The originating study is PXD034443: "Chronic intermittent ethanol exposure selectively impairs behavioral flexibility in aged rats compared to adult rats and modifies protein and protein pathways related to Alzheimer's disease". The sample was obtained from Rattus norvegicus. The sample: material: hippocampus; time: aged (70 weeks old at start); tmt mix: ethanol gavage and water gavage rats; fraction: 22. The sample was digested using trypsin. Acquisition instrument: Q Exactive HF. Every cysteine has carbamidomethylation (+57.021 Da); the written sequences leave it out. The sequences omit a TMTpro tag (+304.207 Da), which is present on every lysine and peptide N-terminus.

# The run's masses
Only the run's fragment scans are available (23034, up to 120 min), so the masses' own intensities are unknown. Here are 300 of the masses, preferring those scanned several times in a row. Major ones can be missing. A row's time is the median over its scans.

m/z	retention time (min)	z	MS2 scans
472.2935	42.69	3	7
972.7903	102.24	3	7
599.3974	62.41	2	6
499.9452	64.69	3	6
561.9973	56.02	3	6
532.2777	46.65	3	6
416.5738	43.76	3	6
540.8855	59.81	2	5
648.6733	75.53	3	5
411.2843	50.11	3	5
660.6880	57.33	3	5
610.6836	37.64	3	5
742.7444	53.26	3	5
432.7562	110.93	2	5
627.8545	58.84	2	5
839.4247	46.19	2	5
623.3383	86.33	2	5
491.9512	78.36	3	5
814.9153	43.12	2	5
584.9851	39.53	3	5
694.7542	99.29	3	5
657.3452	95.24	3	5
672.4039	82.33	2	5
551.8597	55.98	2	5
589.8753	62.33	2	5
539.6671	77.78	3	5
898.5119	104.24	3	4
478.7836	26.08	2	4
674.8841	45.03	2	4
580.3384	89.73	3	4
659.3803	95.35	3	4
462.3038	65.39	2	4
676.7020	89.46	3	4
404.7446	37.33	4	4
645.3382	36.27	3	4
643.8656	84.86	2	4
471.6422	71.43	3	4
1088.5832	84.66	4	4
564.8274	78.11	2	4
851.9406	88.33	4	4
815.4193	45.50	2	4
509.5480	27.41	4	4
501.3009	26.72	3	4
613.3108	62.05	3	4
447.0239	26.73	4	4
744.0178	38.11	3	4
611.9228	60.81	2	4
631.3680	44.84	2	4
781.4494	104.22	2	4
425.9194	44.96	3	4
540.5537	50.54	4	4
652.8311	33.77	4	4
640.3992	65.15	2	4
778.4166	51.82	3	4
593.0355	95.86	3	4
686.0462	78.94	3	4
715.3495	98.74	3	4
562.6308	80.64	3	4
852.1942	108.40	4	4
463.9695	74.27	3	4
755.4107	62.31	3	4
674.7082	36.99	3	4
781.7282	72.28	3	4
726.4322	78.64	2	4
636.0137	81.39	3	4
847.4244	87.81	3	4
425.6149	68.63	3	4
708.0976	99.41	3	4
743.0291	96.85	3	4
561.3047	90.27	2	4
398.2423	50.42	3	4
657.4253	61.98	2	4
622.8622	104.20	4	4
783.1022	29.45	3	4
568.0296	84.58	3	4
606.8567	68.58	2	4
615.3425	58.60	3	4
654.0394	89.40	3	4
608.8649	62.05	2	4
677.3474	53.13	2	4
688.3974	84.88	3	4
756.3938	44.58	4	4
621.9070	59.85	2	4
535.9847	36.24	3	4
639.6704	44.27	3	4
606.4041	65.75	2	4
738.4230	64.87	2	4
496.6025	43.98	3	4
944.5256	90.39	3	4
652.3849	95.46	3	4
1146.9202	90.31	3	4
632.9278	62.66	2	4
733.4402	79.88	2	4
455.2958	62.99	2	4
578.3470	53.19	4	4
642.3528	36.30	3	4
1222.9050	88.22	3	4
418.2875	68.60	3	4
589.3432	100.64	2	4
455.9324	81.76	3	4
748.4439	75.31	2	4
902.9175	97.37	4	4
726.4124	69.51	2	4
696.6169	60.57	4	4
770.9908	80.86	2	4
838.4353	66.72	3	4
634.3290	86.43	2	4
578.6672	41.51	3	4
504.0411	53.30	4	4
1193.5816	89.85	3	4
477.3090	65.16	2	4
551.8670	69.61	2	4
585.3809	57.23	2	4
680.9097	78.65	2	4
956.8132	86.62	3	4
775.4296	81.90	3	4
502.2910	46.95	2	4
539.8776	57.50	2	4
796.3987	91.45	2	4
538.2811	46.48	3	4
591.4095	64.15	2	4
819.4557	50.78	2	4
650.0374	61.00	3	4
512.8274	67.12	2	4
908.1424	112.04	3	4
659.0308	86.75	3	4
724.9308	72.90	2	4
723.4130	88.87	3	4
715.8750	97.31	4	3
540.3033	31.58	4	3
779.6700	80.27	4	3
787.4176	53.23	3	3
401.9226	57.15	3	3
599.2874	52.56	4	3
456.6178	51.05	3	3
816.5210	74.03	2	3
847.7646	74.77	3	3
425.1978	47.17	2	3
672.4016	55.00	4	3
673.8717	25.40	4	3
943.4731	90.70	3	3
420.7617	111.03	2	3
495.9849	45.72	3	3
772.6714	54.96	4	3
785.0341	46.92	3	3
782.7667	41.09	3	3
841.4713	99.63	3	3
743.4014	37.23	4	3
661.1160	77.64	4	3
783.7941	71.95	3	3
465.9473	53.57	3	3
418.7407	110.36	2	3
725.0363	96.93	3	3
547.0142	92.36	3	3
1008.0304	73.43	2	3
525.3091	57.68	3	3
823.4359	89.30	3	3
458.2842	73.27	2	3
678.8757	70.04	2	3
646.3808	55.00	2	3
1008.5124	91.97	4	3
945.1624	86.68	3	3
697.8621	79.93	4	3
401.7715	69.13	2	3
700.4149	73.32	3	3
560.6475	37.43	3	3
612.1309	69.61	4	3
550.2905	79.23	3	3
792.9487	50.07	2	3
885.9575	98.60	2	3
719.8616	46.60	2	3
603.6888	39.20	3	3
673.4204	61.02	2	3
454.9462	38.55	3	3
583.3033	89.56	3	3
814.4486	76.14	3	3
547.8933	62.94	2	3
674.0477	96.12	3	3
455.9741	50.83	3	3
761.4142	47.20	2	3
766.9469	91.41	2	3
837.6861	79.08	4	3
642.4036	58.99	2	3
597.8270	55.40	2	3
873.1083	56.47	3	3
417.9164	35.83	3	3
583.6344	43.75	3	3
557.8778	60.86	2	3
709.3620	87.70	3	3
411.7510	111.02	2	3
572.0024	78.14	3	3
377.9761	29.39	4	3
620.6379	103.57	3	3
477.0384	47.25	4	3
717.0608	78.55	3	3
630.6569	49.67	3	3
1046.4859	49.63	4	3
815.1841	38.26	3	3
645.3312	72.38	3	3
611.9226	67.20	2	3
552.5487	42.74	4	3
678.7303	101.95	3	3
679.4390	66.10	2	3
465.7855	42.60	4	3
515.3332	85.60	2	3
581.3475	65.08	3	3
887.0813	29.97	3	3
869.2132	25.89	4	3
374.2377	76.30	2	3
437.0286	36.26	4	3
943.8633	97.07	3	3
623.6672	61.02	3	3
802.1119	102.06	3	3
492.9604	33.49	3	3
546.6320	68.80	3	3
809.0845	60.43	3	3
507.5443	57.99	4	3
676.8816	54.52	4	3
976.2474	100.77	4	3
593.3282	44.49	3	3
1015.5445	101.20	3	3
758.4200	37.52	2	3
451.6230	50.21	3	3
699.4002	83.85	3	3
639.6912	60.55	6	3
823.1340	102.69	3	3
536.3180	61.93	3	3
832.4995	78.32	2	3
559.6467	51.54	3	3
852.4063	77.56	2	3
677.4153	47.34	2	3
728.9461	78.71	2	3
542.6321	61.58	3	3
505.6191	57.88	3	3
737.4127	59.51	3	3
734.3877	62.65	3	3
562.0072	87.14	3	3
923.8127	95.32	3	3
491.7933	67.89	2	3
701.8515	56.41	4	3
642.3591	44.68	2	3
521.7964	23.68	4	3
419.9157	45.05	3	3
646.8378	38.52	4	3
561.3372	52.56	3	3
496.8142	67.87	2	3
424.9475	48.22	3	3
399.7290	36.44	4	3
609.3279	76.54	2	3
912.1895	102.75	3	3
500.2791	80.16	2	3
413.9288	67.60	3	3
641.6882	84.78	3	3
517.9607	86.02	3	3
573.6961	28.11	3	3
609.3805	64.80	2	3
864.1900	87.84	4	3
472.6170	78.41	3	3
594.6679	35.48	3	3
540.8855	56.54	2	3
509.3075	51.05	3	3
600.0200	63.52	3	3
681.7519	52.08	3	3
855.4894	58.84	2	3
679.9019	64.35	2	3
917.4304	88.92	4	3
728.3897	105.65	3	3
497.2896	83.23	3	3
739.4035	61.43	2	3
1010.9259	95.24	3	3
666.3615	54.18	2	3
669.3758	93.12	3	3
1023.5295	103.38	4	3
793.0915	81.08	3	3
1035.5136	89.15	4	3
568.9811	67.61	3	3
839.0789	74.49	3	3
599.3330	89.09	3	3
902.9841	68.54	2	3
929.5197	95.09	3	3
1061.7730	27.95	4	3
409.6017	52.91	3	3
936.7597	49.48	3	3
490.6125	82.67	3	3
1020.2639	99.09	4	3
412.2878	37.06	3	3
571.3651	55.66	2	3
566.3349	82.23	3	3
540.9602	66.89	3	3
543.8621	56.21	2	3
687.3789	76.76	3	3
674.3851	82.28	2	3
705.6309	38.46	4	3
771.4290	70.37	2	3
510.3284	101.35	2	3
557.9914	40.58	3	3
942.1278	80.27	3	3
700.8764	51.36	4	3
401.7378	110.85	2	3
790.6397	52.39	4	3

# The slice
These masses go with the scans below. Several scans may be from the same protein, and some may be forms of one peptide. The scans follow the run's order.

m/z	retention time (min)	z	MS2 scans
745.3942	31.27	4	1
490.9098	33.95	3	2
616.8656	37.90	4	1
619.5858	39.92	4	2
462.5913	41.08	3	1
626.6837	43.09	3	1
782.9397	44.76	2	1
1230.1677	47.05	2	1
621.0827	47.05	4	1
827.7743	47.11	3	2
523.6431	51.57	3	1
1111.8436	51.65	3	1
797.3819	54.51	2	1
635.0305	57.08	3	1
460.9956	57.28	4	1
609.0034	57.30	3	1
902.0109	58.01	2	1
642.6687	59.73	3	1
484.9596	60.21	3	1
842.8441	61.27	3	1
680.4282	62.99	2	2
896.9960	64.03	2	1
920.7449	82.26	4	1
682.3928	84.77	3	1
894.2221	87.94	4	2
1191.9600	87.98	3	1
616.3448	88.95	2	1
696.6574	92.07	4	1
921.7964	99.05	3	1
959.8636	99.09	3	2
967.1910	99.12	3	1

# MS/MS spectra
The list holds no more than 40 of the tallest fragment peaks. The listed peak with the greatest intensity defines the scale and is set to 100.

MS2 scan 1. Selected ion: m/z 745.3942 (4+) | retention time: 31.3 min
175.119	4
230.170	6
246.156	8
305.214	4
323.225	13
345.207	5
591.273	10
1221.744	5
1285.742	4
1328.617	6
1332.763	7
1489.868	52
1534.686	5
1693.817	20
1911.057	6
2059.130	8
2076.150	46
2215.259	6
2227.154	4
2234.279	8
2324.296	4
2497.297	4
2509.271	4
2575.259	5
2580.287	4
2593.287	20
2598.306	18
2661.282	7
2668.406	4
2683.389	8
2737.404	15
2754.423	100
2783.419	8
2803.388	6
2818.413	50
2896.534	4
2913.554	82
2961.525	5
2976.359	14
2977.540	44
Peptide matches:
* SM(+15.99)VNTKPEKAEEDSEEAR | 90%
Source protein: Hsp90 co-chaperone Cdc37 (Cdc37, Q63692)
Ion assignments: {"y1+": 175.119, "y2+": 246.156, "tag ion": 305.214, "y5+": 591.273, "b6-CH4SO+": 1221.744, "b6+": 1285.742, "y12+": 1693.817, "y14+": 2227.154, "b13-CH4SO+": 2324.296}

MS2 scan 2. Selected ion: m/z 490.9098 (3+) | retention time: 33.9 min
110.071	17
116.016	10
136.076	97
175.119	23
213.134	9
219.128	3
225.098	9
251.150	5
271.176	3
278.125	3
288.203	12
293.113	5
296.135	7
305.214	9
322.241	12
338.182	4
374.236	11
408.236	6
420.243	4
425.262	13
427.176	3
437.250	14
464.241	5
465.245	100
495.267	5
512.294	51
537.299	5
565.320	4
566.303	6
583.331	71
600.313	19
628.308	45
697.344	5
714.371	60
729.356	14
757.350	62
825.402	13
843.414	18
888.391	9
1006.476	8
Peptide matches:
* CYEMASHLR | 99%
Source protein: Profilin-1 (Pfn1, P62963)
Ion assignments: {"imm(H)": 110.071, "imm(Y)": 136.076, "y1+": 175.119, "y3++": 213.134, "int(SH)": 225.098, "int(HL)": 251.150, "y2-NH3+": 271.176, "int(ASH-H2O)": 278.125, "y2+": 288.203, "int(YE)": 293.113, "int(ASH)": 296.135, "tag ion": 305.214, "int(SHL)": 338.182, "y3-NH3+": 408.236, "y3+": 425.262, "int(MASH)": 427.176, "a1+": 437.250, "b1+": 465.245, "y4-NH3+": 495.267, "y4+": 512.294, "y5-H2O+": 565.320, "y5-NH3+": 566.303, "y5+": 583.331, "a2+": 600.313, "b2+": 628.308, "y6-NH3+": 697.344, "y6+": 714.371, "a3+": 729.356, "b3+": 757.350, "y7-H2O+": 825.402, "y7+": 843.414, "b4+": 888.391, "y8+": 1006.476}

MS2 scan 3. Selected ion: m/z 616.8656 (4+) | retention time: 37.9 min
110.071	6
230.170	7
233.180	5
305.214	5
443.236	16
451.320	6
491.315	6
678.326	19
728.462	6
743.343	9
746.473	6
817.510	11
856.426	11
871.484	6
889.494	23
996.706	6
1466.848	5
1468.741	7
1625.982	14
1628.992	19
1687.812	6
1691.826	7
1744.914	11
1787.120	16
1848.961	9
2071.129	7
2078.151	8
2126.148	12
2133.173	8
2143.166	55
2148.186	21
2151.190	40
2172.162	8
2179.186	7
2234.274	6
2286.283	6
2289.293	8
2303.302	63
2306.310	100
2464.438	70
Peptide matches:
* EEN(+0.98)KGGEDKLK | 25%
Source protein: 14-3-3 protein epsilon (Ywhae, P62260), if the peptide is right
Ion assignments: {"tag ion": 305.214, "y1+": 451.320, "b3+": 678.326, "y3+": 996.706, "b8+": 1468.741, "y8+": 1787.120, "prec+": 2464.438}

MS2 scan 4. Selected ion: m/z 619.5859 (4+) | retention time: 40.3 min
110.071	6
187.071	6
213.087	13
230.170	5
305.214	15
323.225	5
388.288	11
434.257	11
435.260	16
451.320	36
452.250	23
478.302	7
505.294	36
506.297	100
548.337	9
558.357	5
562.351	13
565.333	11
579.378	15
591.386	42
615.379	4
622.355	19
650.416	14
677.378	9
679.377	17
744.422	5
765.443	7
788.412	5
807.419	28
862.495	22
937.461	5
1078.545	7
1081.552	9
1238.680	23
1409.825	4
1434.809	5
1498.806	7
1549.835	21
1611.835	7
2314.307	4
Peptide matches:
* M(+15.99)LGGEEEKDPDAQK | 99%
Source protein: Complexin-2 (Cplx2, P84087)
Ion assignments: {"tag ion": 305.214, "y1+": 451.320, "b1+": 452.250, "b3-CH4SO+": 558.357, "y2-NH3+": 562.351, "b2+": 565.333, "y2+": 579.378, "b4-CH4SO+": 615.379, "b3+": 622.355, "y3+": 650.416, "int(EKD)": 677.378, "b4+": 679.377, "b5-CH4SO+": 744.422, "y4+": 765.443, "b9++": 807.419, "y5+": 862.495, "b6+": 937.461, "y7+": 1409.825, "b8-CH4SO+": 1434.809, "b8+": 1498.806, "b9-CH4SO+": 1549.835}

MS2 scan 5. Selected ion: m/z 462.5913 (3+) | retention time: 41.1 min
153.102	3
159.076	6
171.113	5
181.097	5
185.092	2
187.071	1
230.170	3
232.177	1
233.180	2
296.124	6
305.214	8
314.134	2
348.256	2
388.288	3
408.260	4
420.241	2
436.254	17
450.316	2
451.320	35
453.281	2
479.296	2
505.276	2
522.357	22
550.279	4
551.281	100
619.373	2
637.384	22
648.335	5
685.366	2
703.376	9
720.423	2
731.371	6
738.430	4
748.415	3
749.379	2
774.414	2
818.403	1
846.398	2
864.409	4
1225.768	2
Peptide matches:
* MDPTDAK | 99%
Source protein: Hsp90 co-chaperone Cdc37 (Cdc37, Q63692)
Ion assignments: {"int(DA-CO)": 159.076, "int(DA)": 187.071, "int(DPT-H2O)": 296.124, "tag ion": 305.214, "int(DPT)": 314.134, "a1+": 408.260, "b1+": 436.254, "y1+": 451.320, "y2+": 522.357, "b2+": 551.281, "y3-H2O+": 619.373, "y3+": 637.384, "b3+": 648.335, "y4-H2O+": 720.423, "b4-H2O+": 731.371, "y4+": 738.430, "b4+": 749.379, "b5-H2O+": 846.398, "b5+": 864.409}

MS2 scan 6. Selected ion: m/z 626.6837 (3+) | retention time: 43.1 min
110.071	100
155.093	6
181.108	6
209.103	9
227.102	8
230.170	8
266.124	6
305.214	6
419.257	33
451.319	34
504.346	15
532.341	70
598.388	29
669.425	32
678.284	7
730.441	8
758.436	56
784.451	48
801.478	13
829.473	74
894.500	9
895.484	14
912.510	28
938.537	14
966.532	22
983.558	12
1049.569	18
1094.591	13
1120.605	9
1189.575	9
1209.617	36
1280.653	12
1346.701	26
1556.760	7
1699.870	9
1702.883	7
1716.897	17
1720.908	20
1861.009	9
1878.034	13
Peptide matches:
* NIPEAHQDAFK | 99%
Source protein: ATP-dependent zinc metalloprotease YME1L1 (Yme1l1, Q925S8)
Ion assignments: {"imm(H)": 110.071, "int(AH-CO)": 181.108, "int(AH)": 209.103, "int(PE)": 227.102, "int(HQ)": 266.124, "tag ion": 305.214, "b1+": 419.257, "y1+": 451.319, "a2+": 504.346, "b2+": 532.341, "y2+": 598.388, "y3+": 669.425, "int(PEAHQD)": 678.284, "a4+": 730.441, "b4+": 758.436, "y4+": 784.451, "a5+": 801.478, "b5+": 829.473, "y5-H2O+": 894.500, "y5-NH3+": 895.484, "y5+": 912.510, "a6+": 938.537, "b6+": 966.532, "y6+": 1049.569, "b7+": 1094.591, "y7+": 1120.605, "b8+": 1209.617, "b9+": 1280.653, "y9+": 1346.701, "prec+": 1878.034}

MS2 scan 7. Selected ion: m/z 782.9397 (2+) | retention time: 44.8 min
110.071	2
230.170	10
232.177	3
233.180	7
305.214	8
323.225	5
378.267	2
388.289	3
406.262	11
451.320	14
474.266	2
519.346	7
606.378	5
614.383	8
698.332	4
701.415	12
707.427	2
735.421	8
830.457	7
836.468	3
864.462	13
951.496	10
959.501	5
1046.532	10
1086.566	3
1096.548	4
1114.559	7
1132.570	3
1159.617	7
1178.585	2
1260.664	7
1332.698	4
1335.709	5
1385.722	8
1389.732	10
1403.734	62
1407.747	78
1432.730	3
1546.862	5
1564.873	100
Peptide matches:
* TLSEESYK | 99%
Source protein: 14-3-3 protein epsilon (Ywhae, P62260) (or a close relative)
Ion assignments: {"tag ion": 305.214, "a1+": 378.267, "b1+": 406.262, "y1+": 451.320, "b2+": 519.346, "b3+": 606.378, "y2+": 614.383, "y3+": 701.415, "a4+": 707.427, "b4+": 735.421, "y4+": 830.457, "a5+": 836.468, "b5+": 864.462, "b6+": 951.496, "y5+": 959.501, "y6+": 1046.532, "a7+": 1086.566, "b7-H2O+": 1096.548, "b7+": 1114.559, "y7+": 1159.617, "prec+": 1564.873}

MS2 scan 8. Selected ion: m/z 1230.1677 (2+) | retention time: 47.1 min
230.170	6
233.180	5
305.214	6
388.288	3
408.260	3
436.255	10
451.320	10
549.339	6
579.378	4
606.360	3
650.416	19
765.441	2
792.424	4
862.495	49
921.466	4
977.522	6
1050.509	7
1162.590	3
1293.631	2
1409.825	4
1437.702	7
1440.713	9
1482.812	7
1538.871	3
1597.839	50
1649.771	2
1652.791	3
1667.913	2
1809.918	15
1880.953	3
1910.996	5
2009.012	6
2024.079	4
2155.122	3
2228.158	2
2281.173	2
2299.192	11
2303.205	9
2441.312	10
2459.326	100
Compared with scan 4, the neutral mass is about 15.99 Da lighter. Shared peaks include scan 4's y1+, y2+, y3+, y4+, y5+ and y7+. Moved by the same mass: scan 4's b1+ to 436.255, b2+ to 549.339, b3+ to 606.360, b6+ to 921.466, b8+ to 1482.812.
Peptide matches:
* MLGGEEEKDPDAQK | 99%
Source protein: Complexin-2 (Cplx2, P84087)
Ion assignments: {"tag ion": 305.214, "a1+": 408.260, "b1+": 436.255, "y1+": 451.320, "b2+": 549.339, "y2+": 579.378, "b3+": 606.360, "y3+": 650.416, "y4+": 765.441, "b5+": 792.424, "y5+": 862.495, "b6+": 921.466, "y6+": 977.522, "b7+": 1050.509, "y7+": 1409.825, "b8+": 1482.812, "y8+": 1538.871, "b9+": 1597.839, "y9+": 1667.913, "b11+": 1809.918, "b12+": 1880.953, "y12+": 1910.996, "b13+": 2009.012, "y13+": 2024.079, "prec+": 2459.326}

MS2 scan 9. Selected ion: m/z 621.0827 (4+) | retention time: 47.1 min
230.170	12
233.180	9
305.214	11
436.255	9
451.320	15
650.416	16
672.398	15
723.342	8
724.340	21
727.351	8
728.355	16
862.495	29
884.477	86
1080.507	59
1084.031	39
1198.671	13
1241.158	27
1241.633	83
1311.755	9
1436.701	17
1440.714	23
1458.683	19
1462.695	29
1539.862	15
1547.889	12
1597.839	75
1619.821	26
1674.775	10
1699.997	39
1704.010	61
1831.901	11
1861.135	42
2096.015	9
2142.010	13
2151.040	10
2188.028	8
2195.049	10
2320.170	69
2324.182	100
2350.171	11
Peptide matches:
* MLGGEEEKDPDAQK with a sodium ion in place of a proton (+21.982 Da) (unlocalised) | 40%
Source protein: Complexin-2 (Cplx2, P84087), if the peptide is right
Ion assignments: {"tag ion": 305.214, "b1+": 436.255, "y1+": 451.320, "y3+": 650.416, "y5+": 884.477, "prec++": 1241.158, "b9+": 1597.839, "b11+": 1831.901}

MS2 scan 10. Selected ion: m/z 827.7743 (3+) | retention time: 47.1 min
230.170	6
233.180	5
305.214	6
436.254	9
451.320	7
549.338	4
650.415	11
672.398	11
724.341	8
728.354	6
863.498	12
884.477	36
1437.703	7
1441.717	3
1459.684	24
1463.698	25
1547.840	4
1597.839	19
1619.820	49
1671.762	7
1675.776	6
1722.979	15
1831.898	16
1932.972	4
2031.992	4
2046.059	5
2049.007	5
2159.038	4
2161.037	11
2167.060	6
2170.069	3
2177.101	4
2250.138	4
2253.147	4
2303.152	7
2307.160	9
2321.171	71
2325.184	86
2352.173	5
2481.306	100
Peptide matches:
* MLGGEEEKDPDAQK and a sodium ion in place of a proton (+21.982 Da), position not fixed by the fragments | 40%
Source protein: Complexin-2 (Cplx2, P84087), if the peptide is right
Ion assignments: {"tag ion": 305.214, "b1+": 436.254, "y1+": 451.320, "b2+": 549.338, "y3+": 650.415, "y5+": 884.477, "b9+": 1597.839, "b11+": 1831.898, "y12+": 1932.972, "y13+": 2046.059, "prec+": 2481.306}

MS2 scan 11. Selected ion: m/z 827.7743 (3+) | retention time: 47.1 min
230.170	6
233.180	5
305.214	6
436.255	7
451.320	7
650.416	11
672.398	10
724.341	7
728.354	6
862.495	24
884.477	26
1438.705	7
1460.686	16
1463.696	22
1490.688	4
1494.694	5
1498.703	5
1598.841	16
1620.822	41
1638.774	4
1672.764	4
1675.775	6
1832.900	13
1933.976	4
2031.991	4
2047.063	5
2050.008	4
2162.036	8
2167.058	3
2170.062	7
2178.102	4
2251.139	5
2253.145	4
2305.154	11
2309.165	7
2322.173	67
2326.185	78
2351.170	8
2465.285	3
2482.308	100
Peptide matches:
* MLGGEEEKDPDAQK with a sodium ion in place of a proton (+21.982 Da); the site is not settled | 40%
Source protein: Complexin-2 (Cplx2, P84087), if the peptide is right
Ion assignments: {"tag ion": 305.214, "b1+": 436.255, "y1+": 451.320, "y3+": 650.416, "y5+": 884.477}

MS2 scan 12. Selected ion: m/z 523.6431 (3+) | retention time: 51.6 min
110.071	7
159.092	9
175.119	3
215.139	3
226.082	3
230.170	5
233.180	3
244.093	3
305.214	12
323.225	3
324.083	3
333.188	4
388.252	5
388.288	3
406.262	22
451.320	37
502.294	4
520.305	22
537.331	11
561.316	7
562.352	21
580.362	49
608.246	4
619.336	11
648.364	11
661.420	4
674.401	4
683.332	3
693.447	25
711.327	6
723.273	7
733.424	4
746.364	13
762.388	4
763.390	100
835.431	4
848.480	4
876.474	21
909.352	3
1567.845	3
Peptide matches:
* TNQDLLEK | 99%
Source protein: Janus kinase and microtubule-interacting protein 1 (Jakmip1, Q3SWS9)
Ion assignments: {"int(QD)": 244.093, "tag ion": 305.214, "b1+": 406.262, "y1+": 451.320, "b2-H2O+": 502.294, "b2+": 520.305, "y2-H2O+": 562.352, "y2+": 580.362, "b3+": 648.364, "y3+": 693.447, "b4-NH3+": 746.364, "b4+": 763.390, "a5+": 848.480, "b5+": 876.474}

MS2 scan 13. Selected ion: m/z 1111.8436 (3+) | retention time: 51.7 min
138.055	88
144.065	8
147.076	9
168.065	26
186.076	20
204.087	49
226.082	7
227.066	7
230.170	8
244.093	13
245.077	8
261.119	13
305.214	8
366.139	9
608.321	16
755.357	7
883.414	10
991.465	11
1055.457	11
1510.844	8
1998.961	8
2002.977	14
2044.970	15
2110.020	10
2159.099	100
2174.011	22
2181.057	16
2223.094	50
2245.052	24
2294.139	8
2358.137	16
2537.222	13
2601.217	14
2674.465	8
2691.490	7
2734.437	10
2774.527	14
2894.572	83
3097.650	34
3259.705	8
Peptide matches:
* TSDM(+15.99)QGDGEEQNKEALQDVEDENQ | 90%
Source protein: 14-3-3 protein epsilon (Ywhae, P62260)
Ion assignments: {"y1+": 147.076, "y2-NH3+": 244.093, "y2+": 261.119, "tag ion": 305.214, "b3+": 608.321, "b4+": 755.357, "b5+": 883.414, "b7-CH4SO+": 991.465, "b7+": 1055.457, "b13+": 2044.970, "b14-CH4SO+": 2110.020, "b14+": 2174.011, "b15-CH4SO+": 2181.057, "b15+": 2245.052, "b16-CH4SO+": 2294.139, "b16+": 2358.137, "b18-CH4SO+": 2537.222, "b18+": 2601.217}

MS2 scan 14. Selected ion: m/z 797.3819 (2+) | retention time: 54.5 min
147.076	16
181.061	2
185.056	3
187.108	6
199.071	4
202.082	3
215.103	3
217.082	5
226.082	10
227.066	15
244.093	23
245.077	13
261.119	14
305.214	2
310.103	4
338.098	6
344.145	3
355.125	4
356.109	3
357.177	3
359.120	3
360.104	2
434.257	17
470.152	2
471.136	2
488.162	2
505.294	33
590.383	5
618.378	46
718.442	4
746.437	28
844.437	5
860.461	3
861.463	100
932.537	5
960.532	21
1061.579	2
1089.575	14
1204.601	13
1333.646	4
Relative to scan 13, this peptide measures about 1739.76 Da lighter. Recurring here: that scan's y1+ and y2+. Moved by the same mass: scan 13's b14+ to 434.257 (b1+ here), b15+ to 505.294 (b2+ here), b16+ to 618.378 (b3+ here), b18+ to 861.463 (b5+ here).
Peptide matches:
* EALQDVEDENQ | 99%
Source protein: 14-3-3 protein epsilon (Ywhae, P62260)
Ion assignments: {"y1+": 147.076, "int(DV-CO)": 187.108, "int(DV)": 215.103, "int(ED-CO)": 217.082, "int(ED-H2O)": 227.066, "y2-NH3+": 244.093, "int(ED)": 245.077, "y2+": 261.119, "tag ion": 305.214, "int(DVE)": 344.145, "int(LQD)": 357.177, "int(DEN)": 359.120, "b1+": 434.257, "y4-NH3+": 488.162, "b2+": 505.294, "a3+": 590.383, "b3+": 618.378, "a4+": 718.442, "b4+": 746.437, "b5-NH3+": 844.437, "b5+": 861.463, "a6+": 932.537, "b6+": 960.532, "a7+": 1061.579, "b7+": 1089.575, "b8+": 1204.601, "b9+": 1333.646}

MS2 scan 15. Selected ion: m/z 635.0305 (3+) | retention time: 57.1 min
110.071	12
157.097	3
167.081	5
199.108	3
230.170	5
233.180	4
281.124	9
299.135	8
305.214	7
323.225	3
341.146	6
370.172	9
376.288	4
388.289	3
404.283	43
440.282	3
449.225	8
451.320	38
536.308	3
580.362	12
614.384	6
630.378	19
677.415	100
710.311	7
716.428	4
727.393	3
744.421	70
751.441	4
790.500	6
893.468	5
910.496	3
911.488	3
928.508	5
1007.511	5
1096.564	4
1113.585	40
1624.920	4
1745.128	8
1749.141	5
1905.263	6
Peptide matches:
* VPENPSNALPEK | 99%
Source protein: Small ribosomal subunit protein uS15m (Mrps15, Q5XI37)
Ion assignments: {"int(NPS-H2O)": 281.124, "int(NPS)": 299.135, "tag ion": 305.214, "int(PEN)": 341.146, "int(PSNA)": 370.172, "a1+": 376.288, "b1+": 404.283, "y1+": 451.320, "y2+": 580.362, "b3+": 630.378, "y3+": 677.415, "a4+": 716.428, "b4-NH3+": 727.393, "b4+": 744.421, "y4+": 790.500, "b6-H2O+": 910.496, "b6-NH3+": 911.488, "b6+": 928.508, "b8-NH3+": 1096.564, "b8+": 1113.585}

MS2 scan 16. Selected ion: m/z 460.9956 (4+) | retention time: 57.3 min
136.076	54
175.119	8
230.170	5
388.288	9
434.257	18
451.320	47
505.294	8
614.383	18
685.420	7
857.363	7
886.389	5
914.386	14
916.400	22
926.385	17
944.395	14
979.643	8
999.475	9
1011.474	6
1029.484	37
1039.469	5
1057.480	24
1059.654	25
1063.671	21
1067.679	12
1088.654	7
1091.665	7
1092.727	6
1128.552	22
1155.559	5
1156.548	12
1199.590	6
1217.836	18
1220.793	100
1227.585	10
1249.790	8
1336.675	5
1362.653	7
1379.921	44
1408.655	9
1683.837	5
Peptide matches:
* EAAENSLVAYK plus a calcium ion in place of two protons (+37.947 Da), site not determined | 90%
Source protein: 14-3-3 protein epsilon (Ywhae, P62260)
Ion assignments: {"imm(Y)": 136.076, "b1+": 434.257, "y1+": 451.320, "b2+": 505.294, "y2+": 614.383, "y3+": 685.420, "b5+": 857.363, "a6+": 916.400, "b6-H2O+": 926.385, "b6+": 944.395, "a7+": 1029.484, "b7-H2O+": 1039.469, "b7+": 1057.480, "a8+": 1128.552, "b8+": 1156.548, "a9+": 1199.590, "b9+": 1227.585, "y9+": 1336.675}

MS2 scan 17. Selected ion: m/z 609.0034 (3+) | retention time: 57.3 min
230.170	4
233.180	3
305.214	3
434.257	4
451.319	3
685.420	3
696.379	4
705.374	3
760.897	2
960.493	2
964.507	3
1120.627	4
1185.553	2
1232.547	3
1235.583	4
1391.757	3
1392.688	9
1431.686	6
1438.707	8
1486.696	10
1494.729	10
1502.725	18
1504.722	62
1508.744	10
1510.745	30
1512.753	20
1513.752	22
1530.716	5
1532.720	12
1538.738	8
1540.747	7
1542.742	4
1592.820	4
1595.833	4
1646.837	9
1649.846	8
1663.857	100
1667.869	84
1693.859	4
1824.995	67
Peptide matches: unassigned

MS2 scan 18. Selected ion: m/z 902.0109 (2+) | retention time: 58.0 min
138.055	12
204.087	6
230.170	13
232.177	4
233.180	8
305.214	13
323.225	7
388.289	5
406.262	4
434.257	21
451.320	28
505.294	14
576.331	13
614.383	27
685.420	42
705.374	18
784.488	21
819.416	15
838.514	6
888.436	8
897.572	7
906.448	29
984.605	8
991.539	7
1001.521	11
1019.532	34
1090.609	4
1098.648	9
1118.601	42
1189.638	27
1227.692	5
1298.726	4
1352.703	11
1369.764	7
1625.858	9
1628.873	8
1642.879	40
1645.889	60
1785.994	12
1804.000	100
Against scan 16, the neutral mass is about 37.95 Da lighter. Recurring here: that scan's b1+, b2+, y1+, y2+ and y3+. Moved by the same mass: scan 16's b5+ to 819.416, b6+ to 906.448, b7+ to 1019.532, b8+ to 1118.601, b9+ to 1189.638.
Peptide matches:
* EAAENSLVAYK | 99%
Source protein: 14-3-3 protein epsilon (Ywhae, P62260)
Ion assignments: {"tag ion": 305.214, "a1+": 406.262, "b1+": 434.257, "y1+": 451.320, "b2+": 505.294, "b3+": 576.331, "y2+": 614.383, "y3+": 685.420, "b4+": 705.374, "y4+": 784.488, "b5+": 819.416, "b6-H2O+": 888.436, "y5+": 897.572, "b6+": 906.448, "y6+": 984.605, "a7+": 991.539, "b7-H2O+": 1001.521, "b7+": 1019.532, "a8+": 1090.609, "y7+": 1098.648, "b8+": 1118.601, "b9+": 1189.638, "y8+": 1227.692, "y9+": 1298.726, "b10+": 1352.703, "y10+": 1369.764}

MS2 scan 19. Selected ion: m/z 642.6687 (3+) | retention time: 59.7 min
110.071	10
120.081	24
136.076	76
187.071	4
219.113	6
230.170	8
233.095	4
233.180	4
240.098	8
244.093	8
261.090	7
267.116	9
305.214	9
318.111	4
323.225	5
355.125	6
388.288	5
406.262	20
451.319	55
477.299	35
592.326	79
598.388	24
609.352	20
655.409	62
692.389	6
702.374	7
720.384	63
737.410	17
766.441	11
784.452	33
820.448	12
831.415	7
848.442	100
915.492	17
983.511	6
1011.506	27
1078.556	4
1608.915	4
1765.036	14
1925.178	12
Peptide matches:
* TADQQYMEGFK | 99%
Source protein: Hsp90 co-chaperone Cdc37 (Cdc37, Q63692)
Ion assignments: {"imm(F)": 120.081, "imm(Y)": 136.076, "int(AD)": 187.071, "int(ME-CO)": 233.095, "int(DQ)": 244.093, "int(ME)": 261.090, "tag ion": 305.214, "int(MEG)": 318.111, "b1+": 406.262, "y1+": 451.319, "b2+": 477.299, "b3+": 592.326, "y2+": 598.388, "y3+": 655.409, "a4+": 692.389, "b4-H2O+": 702.374, "b4+": 720.384, "y4-H2O+": 766.441, "y4+": 784.452, "a5+": 820.448, "b5-NH3+": 831.415, "b5+": 848.442, "y5+": 915.492, "a6+": 983.511, "b6+": 1011.506, "y6+": 1078.556}

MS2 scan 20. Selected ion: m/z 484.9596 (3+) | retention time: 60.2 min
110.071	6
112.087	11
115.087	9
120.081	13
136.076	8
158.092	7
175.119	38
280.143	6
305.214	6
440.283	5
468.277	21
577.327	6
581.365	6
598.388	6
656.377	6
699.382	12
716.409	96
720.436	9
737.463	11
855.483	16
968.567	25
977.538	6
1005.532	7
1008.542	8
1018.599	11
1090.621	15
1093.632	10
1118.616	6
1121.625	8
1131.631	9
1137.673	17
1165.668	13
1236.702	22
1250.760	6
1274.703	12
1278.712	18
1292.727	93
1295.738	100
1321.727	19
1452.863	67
Peptide matches:
* YLRPPSFLR | 99%
Source protein: Alpha-crystallin B chain (Cryab, P23928)
Ion assignments: {"imm(R-NH3)": 112.087, "imm(F)": 120.081, "imm(Y)": 136.076, "y1-NH3+": 158.092, "y1+": 175.119, "tag ion": 305.214, "a1+": 440.283, "b1+": 468.277, "b2+": 581.365, "y6-NH3+": 699.382, "y6+": 716.409, "b3-NH3+": 720.436, "b3+": 737.463, "y7-NH3+": 855.483, "y8-NH3+": 968.567, "b6+": 1018.599, "a7+": 1137.673, "b7+": 1165.668, "prec+": 1452.863}

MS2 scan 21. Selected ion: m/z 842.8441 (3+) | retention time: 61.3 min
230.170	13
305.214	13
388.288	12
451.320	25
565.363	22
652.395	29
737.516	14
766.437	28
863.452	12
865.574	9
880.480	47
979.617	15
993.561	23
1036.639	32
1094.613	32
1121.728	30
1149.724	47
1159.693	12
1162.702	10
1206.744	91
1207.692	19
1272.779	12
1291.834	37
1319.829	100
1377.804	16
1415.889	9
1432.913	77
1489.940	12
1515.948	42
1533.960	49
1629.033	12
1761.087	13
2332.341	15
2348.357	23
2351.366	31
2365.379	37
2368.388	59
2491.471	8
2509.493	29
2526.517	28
Peptide matches:
* KQNGIGILTLNNSNK | 99%
Source protein: Ethylmalonyl-CoA decarboxylase (Echdc1, Q6AYG5)
Ion assignments: {"tag ion": 305.214, "y1+": 451.320, "y2+": 565.363, "y3+": 652.395, "b1+": 737.516, "y4+": 766.437, "y5-NH3+": 863.452, "b2+": 865.574, "y5+": 880.480, "b3+": 979.617, "y6+": 993.561, "b4+": 1036.639, "y7+": 1094.613, "a5+": 1121.728, "b5+": 1149.724, "b6+": 1206.744, "y8+": 1207.692, "a7+": 1291.834, "b7+": 1319.829, "y10+": 1377.804, "b8-NH3+": 1415.889, "b8+": 1432.913, "b9-H2O+": 1515.948, "b9+": 1533.960, "b10-H2O+": 1629.033, "b11+": 1761.087, "prec+": 2526.517}

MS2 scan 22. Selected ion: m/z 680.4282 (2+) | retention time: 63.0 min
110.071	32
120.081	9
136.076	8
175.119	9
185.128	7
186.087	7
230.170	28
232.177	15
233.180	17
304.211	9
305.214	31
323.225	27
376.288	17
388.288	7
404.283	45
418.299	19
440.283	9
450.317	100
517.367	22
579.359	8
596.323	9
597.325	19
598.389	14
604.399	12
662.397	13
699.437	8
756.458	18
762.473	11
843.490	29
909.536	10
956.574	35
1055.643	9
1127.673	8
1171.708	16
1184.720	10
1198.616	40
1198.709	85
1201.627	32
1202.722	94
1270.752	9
Peptide matches:
* VLSGTFK | 99%
Source protein: Ethylmalonyl-CoA decarboxylase (Echdc1, Q6AYG5)
Ion assignments: {"imm(F)": 120.081, "tag ion": 305.214, "a1+": 376.288, "b1+": 404.283, "b2+": 517.367, "y2+": 598.389, "b3+": 604.399, "y3+": 699.437, "y4+": 756.458, "b5+": 762.473, "y5+": 843.490, "b6+": 909.536, "y6+": 956.574}

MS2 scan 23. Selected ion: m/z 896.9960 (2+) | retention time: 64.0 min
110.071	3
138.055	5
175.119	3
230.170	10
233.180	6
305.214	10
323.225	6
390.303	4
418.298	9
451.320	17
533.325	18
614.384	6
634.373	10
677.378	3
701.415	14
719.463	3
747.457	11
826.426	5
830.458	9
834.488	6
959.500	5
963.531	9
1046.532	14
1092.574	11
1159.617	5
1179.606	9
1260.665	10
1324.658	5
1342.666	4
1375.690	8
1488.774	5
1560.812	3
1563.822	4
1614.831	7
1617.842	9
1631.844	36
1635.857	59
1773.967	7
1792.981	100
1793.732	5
Compared with scan 7, this peptide measures about 228.11 Da heavier. Recurring here: that scan's y1+, y2+, y3+, y4+, y5+, y6+ and y7+. Shifted by that mass: scan 7's b1+ to 634.373 (b3+ here), b2+ to 747.457 (b4+ here), b3+ to 834.488 (b5+ here), b4+ to 963.531 (b6+ here), b5+ to 1092.574 (b7+ here).
Peptide matches:
* LDTLSEESYK | 99%
Source protein: 14-3-3 protein epsilon (Ywhae, P62260) (or a close relative)
Ion assignments: {"tag ion": 305.214, "a1+": 390.303, "b1+": 418.298, "y1+": 451.320, "b2+": 533.325, "y2+": 614.384, "b3+": 634.373, "y3+": 701.415, "a4+": 719.463, "b4+": 747.457, "y4+": 830.458, "b5+": 834.488, "y5+": 959.500, "b6+": 963.531, "y6+": 1046.532, "b7+": 1092.574, "y7+": 1159.617, "b8+": 1179.606, "y8+": 1260.665, "b9-H2O+": 1324.658, "b9+": 1342.666, "y9+": 1375.690, "prec+": 1792.981}

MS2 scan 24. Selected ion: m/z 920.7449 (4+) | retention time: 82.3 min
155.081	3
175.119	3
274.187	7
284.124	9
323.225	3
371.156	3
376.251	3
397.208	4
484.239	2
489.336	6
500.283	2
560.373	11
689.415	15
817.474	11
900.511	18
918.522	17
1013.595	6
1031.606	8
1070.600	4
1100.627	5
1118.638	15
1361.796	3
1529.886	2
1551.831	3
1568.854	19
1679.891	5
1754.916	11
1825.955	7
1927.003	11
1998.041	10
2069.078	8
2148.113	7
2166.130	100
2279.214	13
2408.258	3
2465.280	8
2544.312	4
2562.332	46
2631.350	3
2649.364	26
Peptide matches:
* ALAEQTISPGELPAATAGEPSASRPNFVIPEVR | 99%
Source protein: Regulator of G-protein signaling 3 (Rgs3, P49797)
Ion assignments: {"int(PG)": 155.081, "y1+": 175.119, "y2+": 274.187, "int(PGE)": 284.124, "int(SPGE)": 371.156, "b1+": 376.251, "int(PGEL)": 397.208, "b2+": 489.336, "y4+": 500.283, "b3+": 560.373, "b4+": 689.415, "b5+": 817.474, "b6-H2O+": 900.511, "b6+": 918.522, "b7-H2O+": 1013.595, "b7+": 1031.606, "y9+": 1070.600, "b8-H2O+": 1100.627, "b8+": 1118.638, "y14-NH3+": 1551.831, "y14+": 1568.854, "y15-H2O+": 1679.891, "y16+": 1754.916, "y17+": 1825.955, "y18+": 1927.003, "y19+": 1998.041, "y20+": 2069.078, "y21-H2O+": 2148.113, "y21+": 2166.130, "y22+": 2279.214, "y23+": 2408.258, "y24+": 2465.280, "y25-H2O+": 2544.312, "y25+": 2562.332, "y26-H2O+": 2631.350, "y26+": 2649.364}

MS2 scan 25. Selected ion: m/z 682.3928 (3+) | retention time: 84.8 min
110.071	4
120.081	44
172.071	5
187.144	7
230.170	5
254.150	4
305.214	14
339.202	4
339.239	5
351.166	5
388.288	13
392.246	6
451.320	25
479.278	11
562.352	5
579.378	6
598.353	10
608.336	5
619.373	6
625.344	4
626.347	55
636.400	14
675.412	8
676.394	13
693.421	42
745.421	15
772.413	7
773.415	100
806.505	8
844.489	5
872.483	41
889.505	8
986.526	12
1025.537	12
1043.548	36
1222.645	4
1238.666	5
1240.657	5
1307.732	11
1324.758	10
Peptide matches:
* SSFFVNGLT(-18.01)LGGQK | 85%
Source protein: Profilin-1 (Pfn1, P62963)
Ion assignments: {"imm(F)": 120.081, "int(NG)": 172.071, "int(GLT(-18.01))": 254.150, "tag ion": 305.214, "b1+": 392.246, "y1+": 451.320, "b2+": 479.278, "y2-NH3+": 562.352, "y2+": 579.378, "a3+": 598.353, "b3-H2O+": 608.336, "y3-NH3+": 619.373, "b3+": 626.347, "y3+": 636.400, "y4-H2O+": 675.412, "prec-H2O+++": 676.394, "y4+": 693.421, "a4+": 745.421, "b4+": 773.415, "y5+": 806.505, "a5+": 844.489, "b5+": 872.483, "b6+": 986.526, "b7-H2O+": 1025.537, "b7+": 1043.548, "b9-NH3+": 1222.645}

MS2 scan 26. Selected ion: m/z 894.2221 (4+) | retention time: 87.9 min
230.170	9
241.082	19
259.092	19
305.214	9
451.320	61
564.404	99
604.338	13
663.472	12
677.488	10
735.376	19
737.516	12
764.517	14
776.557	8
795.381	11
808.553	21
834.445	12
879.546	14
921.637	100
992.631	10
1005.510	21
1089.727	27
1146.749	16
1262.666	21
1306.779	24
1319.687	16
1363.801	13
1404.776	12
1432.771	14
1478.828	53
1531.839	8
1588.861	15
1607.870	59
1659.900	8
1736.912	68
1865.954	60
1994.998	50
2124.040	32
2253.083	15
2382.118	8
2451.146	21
Peptide matches:
* KAIPAGCGDEEEEEEESILDTVLK | 99%
Source protein: Complexin-2 (Cplx2, P84087)
Ion assignments: {"int(EE-H2O)": 241.082, "int(EE)": 259.092, "tag ion": 305.214, "y1+": 451.320, "y2+": 564.404, "y3+": 663.472, "b1+": 737.516, "y4+": 764.517, "b2+": 808.553, "y5+": 879.546, "b3+": 921.637, "y6+": 992.631, "b5+": 1089.727, "b6+": 1146.749, "b7+": 1306.779, "b8+": 1363.801, "b9+": 1478.828, "b10+": 1607.870, "b11+": 1736.912, "b12+": 1865.954, "b13+": 1994.998, "b14+": 2124.040, "b15+": 2253.083, "b16+": 2382.118, "b17-H2O+": 2451.146}

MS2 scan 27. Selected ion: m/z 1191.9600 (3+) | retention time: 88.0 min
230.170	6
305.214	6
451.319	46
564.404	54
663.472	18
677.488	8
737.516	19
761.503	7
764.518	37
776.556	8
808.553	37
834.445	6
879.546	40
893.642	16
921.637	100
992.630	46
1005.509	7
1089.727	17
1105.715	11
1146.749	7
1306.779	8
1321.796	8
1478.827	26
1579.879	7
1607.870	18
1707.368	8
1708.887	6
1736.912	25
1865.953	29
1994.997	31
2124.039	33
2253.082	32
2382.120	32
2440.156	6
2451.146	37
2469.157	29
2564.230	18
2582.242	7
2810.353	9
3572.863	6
The same neutral mass as scan 26, at another charge and at about the same time. Recurring here: scan 26's b15+, b16+, y1+, y2+, y3+, y4+, y5+ and y6+.
Peptide matches:
* KAIPAGCGDEEEEEEESILDTVLK | 99%
Source protein: Complexin-2 (Cplx2, P84087)
Ion assignments: {"tag ion": 305.214, "y1+": 451.319, "y2+": 564.404, "y3+": 663.472, "b1+": 737.516, "y4+": 764.518, "b2+": 808.553, "y5+": 879.546, "a3+": 893.642, "b3+": 921.637, "y6+": 992.630, "b5+": 1089.727, "y7+": 1105.715, "b6+": 1146.749, "b7+": 1306.779, "y9+": 1321.796, "b9+": 1478.827, "y11+": 1579.879, "b10+": 1607.870, "b11+": 1736.912, "b12+": 1865.953, "b13+": 1994.997, "b14+": 2124.039, "b15+": 2253.082, "b16+": 2382.120, "b17-H2O+": 2451.146, "b17+": 2469.157, "b18-H2O+": 2564.230, "b18+": 2582.242, "b20+": 2810.353}

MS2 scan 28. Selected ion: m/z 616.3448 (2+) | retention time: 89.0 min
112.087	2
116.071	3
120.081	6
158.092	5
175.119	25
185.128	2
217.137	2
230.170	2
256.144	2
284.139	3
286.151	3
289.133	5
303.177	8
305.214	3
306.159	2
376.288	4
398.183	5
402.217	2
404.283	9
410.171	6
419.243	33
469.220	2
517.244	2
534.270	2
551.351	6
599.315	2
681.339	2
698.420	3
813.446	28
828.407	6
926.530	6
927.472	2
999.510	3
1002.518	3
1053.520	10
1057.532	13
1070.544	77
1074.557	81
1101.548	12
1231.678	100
Peptide matches:
* VFFDLMR | 99%
Source protein: Ras-related protein Ral-A (Rala, P63322) (or a close relative)
Ion assignments: {"imm(R-NH3)": 112.087, "imm(F)": 120.081, "y1-NH3+": 158.092, "y1+": 175.119, "y2-NH3+": 289.133, "tag ion": 305.214, "y2+": 306.159, "a1+": 376.288, "y3-NH3+": 402.217, "b1+": 404.283, "int(FFD)": 410.171, "y3+": 419.243, "y4-NH3+": 517.244, "y4+": 534.270, "b2+": 551.351, "y5+": 681.339, "b3+": 698.420, "b4+": 813.446, "y6+": 828.407, "b5+": 926.530, "prec+": 1231.678}

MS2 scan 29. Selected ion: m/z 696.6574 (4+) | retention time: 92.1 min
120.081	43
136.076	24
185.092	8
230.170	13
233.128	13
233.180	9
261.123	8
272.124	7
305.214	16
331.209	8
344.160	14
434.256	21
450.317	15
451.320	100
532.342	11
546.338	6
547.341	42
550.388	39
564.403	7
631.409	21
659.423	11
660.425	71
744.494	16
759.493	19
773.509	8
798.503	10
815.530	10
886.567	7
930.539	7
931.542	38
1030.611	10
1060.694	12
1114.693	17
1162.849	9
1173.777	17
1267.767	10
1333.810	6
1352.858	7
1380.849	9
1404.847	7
Peptide matches:
* ELIITAGGENVPPVPIEEAVK | 90%
Source protein: Long-chain-fatty-acid--CoA ligase ACSBG1 (Acsbg1, Q924N5)
Ion assignments: {"tag ion": 305.214, "b1+": 434.256, "y1+": 451.320, "b2+": 547.341, "y2+": 550.388, "b3+": 660.425, "b4+": 773.509, "y9-H2O+": 1267.767}

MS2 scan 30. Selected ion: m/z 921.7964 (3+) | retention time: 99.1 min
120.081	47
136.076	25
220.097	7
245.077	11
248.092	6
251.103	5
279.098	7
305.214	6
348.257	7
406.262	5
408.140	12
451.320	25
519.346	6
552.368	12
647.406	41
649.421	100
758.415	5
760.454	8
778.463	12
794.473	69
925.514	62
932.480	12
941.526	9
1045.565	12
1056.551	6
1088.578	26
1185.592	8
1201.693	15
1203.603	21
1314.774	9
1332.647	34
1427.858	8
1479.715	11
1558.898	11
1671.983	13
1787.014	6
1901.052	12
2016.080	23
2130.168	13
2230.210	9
Peptide matches:
* TLQFMYDEFVEDYEPTK | 99%
Source protein: Ras-related protein Ral-A (Rala, P63322) (or a close relative)
Ion assignments: {"imm(F)": 120.081, "imm(Y)": 136.076, "int(DE)": 245.077, "int(YD-CO)": 251.103, "int(YD)": 279.098, "tag ion": 305.214, "b1+": 406.262, "int(YDE)": 408.140, "y1+": 451.320, "b2+": 519.346, "y2+": 552.368, "b3+": 647.406, "y3+": 649.421, "y4-H2O+": 760.454, "y4+": 778.463, "b4+": 794.473, "b5+": 925.514, "y5+": 941.526, "y6+": 1056.551, "b6+": 1088.578, "y7+": 1185.592, "b7+": 1203.603, "b8+": 1332.647, "b9+": 1479.715}

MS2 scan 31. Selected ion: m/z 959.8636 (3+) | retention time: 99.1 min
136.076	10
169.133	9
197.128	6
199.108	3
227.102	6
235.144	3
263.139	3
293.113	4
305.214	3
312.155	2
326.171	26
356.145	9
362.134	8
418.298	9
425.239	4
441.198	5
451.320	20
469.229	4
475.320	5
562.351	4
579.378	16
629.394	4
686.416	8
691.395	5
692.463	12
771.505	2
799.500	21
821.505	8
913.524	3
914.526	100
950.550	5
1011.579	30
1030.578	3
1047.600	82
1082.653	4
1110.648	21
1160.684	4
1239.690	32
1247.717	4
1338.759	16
Peptide matches:
* LGPGGLDPVEVYESLPEELQK | 99%
Source protein: Hsp90 co-chaperone Cdc37 (Cdc37, Q63692)
Ion assignments: {"imm(Y)": 136.076, "int(PV-CO)": 169.133, "int(PV)": 197.128, "int(PE-CO)": 199.108, "int(PE)": 227.102, "int(VY-CO)": 235.144, "int(VY)": 263.139, "int(YE)": 293.113, "tag ion": 305.214, "int(DPV)": 312.155, "int(LDP)": 326.171, "int(PEE)": 356.145, "b1+": 418.298, "int(LDPV)": 425.239, "int(DPVE)": 441.198, "y1+": 451.320, "int(LPEE)": 469.229, "b2+": 475.320, "y2-NH3+": 562.351, "y2+": 579.378, "b4+": 629.394, "b5+": 686.416, "y3+": 692.463, "a6+": 771.505, "b6+": 799.500, "y4+": 821.505, "b7+": 914.526, "y5+": 950.550, "b8+": 1011.579, "y6-NH3+": 1030.578, "y6+": 1047.600, "a9+": 1082.653, "b9+": 1110.648, "y7+": 1160.684, "b10+": 1239.690, "y8+": 1247.717, "b11+": 1338.759}

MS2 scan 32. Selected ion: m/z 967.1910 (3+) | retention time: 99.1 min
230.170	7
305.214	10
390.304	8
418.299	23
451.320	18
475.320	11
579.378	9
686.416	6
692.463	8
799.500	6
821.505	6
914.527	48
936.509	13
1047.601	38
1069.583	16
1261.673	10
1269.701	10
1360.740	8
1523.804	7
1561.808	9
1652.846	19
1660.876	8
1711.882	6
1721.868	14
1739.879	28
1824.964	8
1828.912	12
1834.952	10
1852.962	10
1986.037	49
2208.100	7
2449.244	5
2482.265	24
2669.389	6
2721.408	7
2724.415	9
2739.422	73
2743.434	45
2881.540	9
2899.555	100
Compared with scan 31, this peptide measures about 21.98 Da heavier. The peaks in common include scan 31's b5+, b6+, b7+, y1+, y2+, y3+, y4+ and y6+.
Peptide matches:
* LGPGGLDPVEVYESLPEELQK + a sodium ion in place of a proton (+21.982 Da) (site open) | 90%
Source protein: Hsp90 co-chaperone Cdc37 (Cdc37, Q63692)
Ion assignments: {"tag ion": 305.214, "a1+": 390.304, "b1+": 418.299, "y1+": 451.320, "b2+": 475.320, "y2+": 579.378, "b5+": 686.416, "y3+": 692.463, "b6+": 799.500, "y4+": 821.505, "b7+": 914.527, "y6+": 1047.601, "y10+": 1561.808, "b13+": 1652.846, "y11+": 1660.876, "a14+": 1711.882, "b14-H2O+": 1721.868, "b14+": 1739.879, "a15+": 1824.964, "b15-H2O+": 1834.952, "b15+": 1852.962, "y14+": 1986.037, "b18+": 2208.100, "b20+": 2449.244, "y20+": 2482.265, "prec+": 2899.555}

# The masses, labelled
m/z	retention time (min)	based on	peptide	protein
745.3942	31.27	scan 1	SM(+15.99)VNTKPEKAEEDSEEAR	Cdc37
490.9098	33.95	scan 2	CYEMASHLR	Pfn1
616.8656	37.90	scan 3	EEN(+0.98)KGGEDKLK (only a guess)	Ywhae, if the peptide is right
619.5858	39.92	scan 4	M(+15.99)LGGEEEKDPDAQK	Cplx2
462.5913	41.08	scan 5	MDPTDAK	Cdc37
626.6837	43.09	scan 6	NIPEAHQDAFK	Yme1l1
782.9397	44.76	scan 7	TLSEESYK	Ywhae (or a close relative)
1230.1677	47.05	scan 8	MLGGEEEKDPDAQK	Cplx2
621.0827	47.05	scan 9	MLGGEEEKDPDAQK, carrying a sodium ion in place of a proton (+21.982 Da) at an undetermined site (only a guess)	Cplx2, if the peptide is right
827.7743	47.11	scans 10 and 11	MLGGEEEKDPDAQK and a sodium ion in place of a proton (+21.982 Da), position not fixed by the fragments (only a guess)	Cplx2, if the peptide is right
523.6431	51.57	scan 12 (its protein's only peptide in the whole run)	TNQDLLEK	Jakmip1 (rests on one peptide)
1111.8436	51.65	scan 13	TSDM(+15.99)QGDGEEQNKEALQDVEDENQ	Ywhae
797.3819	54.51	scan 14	EALQDVEDENQ	Ywhae
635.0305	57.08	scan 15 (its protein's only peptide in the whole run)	VPENPSNALPEK	Mrps15 (rests on one peptide)
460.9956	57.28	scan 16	EAAENSLVAYK with a calcium ion in place of two protons (+37.947 Da) (unlocalised)	Ywhae
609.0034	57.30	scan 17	unlabelled	-
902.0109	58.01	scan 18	EAAENSLVAYK	Ywhae
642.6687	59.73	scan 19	TADQQYMEGFK	Cdc37
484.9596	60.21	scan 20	YLRPPSFLR	Cryab
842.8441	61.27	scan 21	KQNGIGILTLNNSNK	Echdc1
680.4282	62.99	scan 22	VLSGTFK	Echdc1
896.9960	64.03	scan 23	LDTLSEESYK	Ywhae (or a close relative)
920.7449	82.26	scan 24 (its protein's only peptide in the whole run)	ALAEQTISPGELPAATAGEPSASRPNFVIPEVR	Rgs3 (rests on one peptide)
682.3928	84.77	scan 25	SSFFVNGLT(-18.01)LGGQK	Pfn1
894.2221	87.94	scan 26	KAIPAGCGDEEEEEEESILDTVLK	Cplx2
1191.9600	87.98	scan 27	KAIPAGCGDEEEEEEESILDTVLK	Cplx2
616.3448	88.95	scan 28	VFFDLMR	Rala (or a close relative)
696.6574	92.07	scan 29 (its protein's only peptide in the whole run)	ELIITAGGENVPPVPIEEAVK	Acsbg1 (rests on one peptide)
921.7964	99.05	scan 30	TLQFMYDEFVEDYEPTK	Rala (or a close relative)
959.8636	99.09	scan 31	LGPGGLDPVEVYESLPEELQK	Cdc37
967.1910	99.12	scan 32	LGPGGLDPVEVYESLPEELQK + a sodium ion in place of a proton (+21.982 Da) (site open)	Cdc37

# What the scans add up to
- Scans 1, 5, 19, 31 and 32: 4 peptides of Hsp90 co-chaperone Cdc37 (Cdc37, Q63692). These scans cover residues 128-145, 244-254, 288-308 and 325-331 of its 379 residues.
- Scans 2 and 25: 2 peptides of Profilin-1 (Pfn1, P62963). These scans cover residues 57-70 and 128-136 of its 140 residues.
- Scans 4, 8, 26 and 27: 2 peptides of Complexin-2 (Cplx2, P84087). These scans cover residues 19-32 and 99-122 of its 134 residues. Scans 9, 10 and 11 may belong here too.
- Scans 7, 13, 14, 16, 18 and 23: 5 peptides of 14-3-3 protein epsilon (Ywhae, P62260). These scans cover residues 143-153, 206-215 and 232-255 of its 255 residues. 2 of the peptides could also come from a close relative. Scan 3 may belong here too.
- Scans 21 and 22: 2 peptides of Ethylmalonyl-CoA decarboxylase (Echdc1, Q6AYG5). These scans cover residues 52-66 and 203-209 of its 299 residues.
- Scans 28 and 30: 2 peptides of Ras-related protein Ral-A (Rala, P63322). These scans cover residues 31-47 and 167-173 of its 206 residues. Each could also come from a close relative.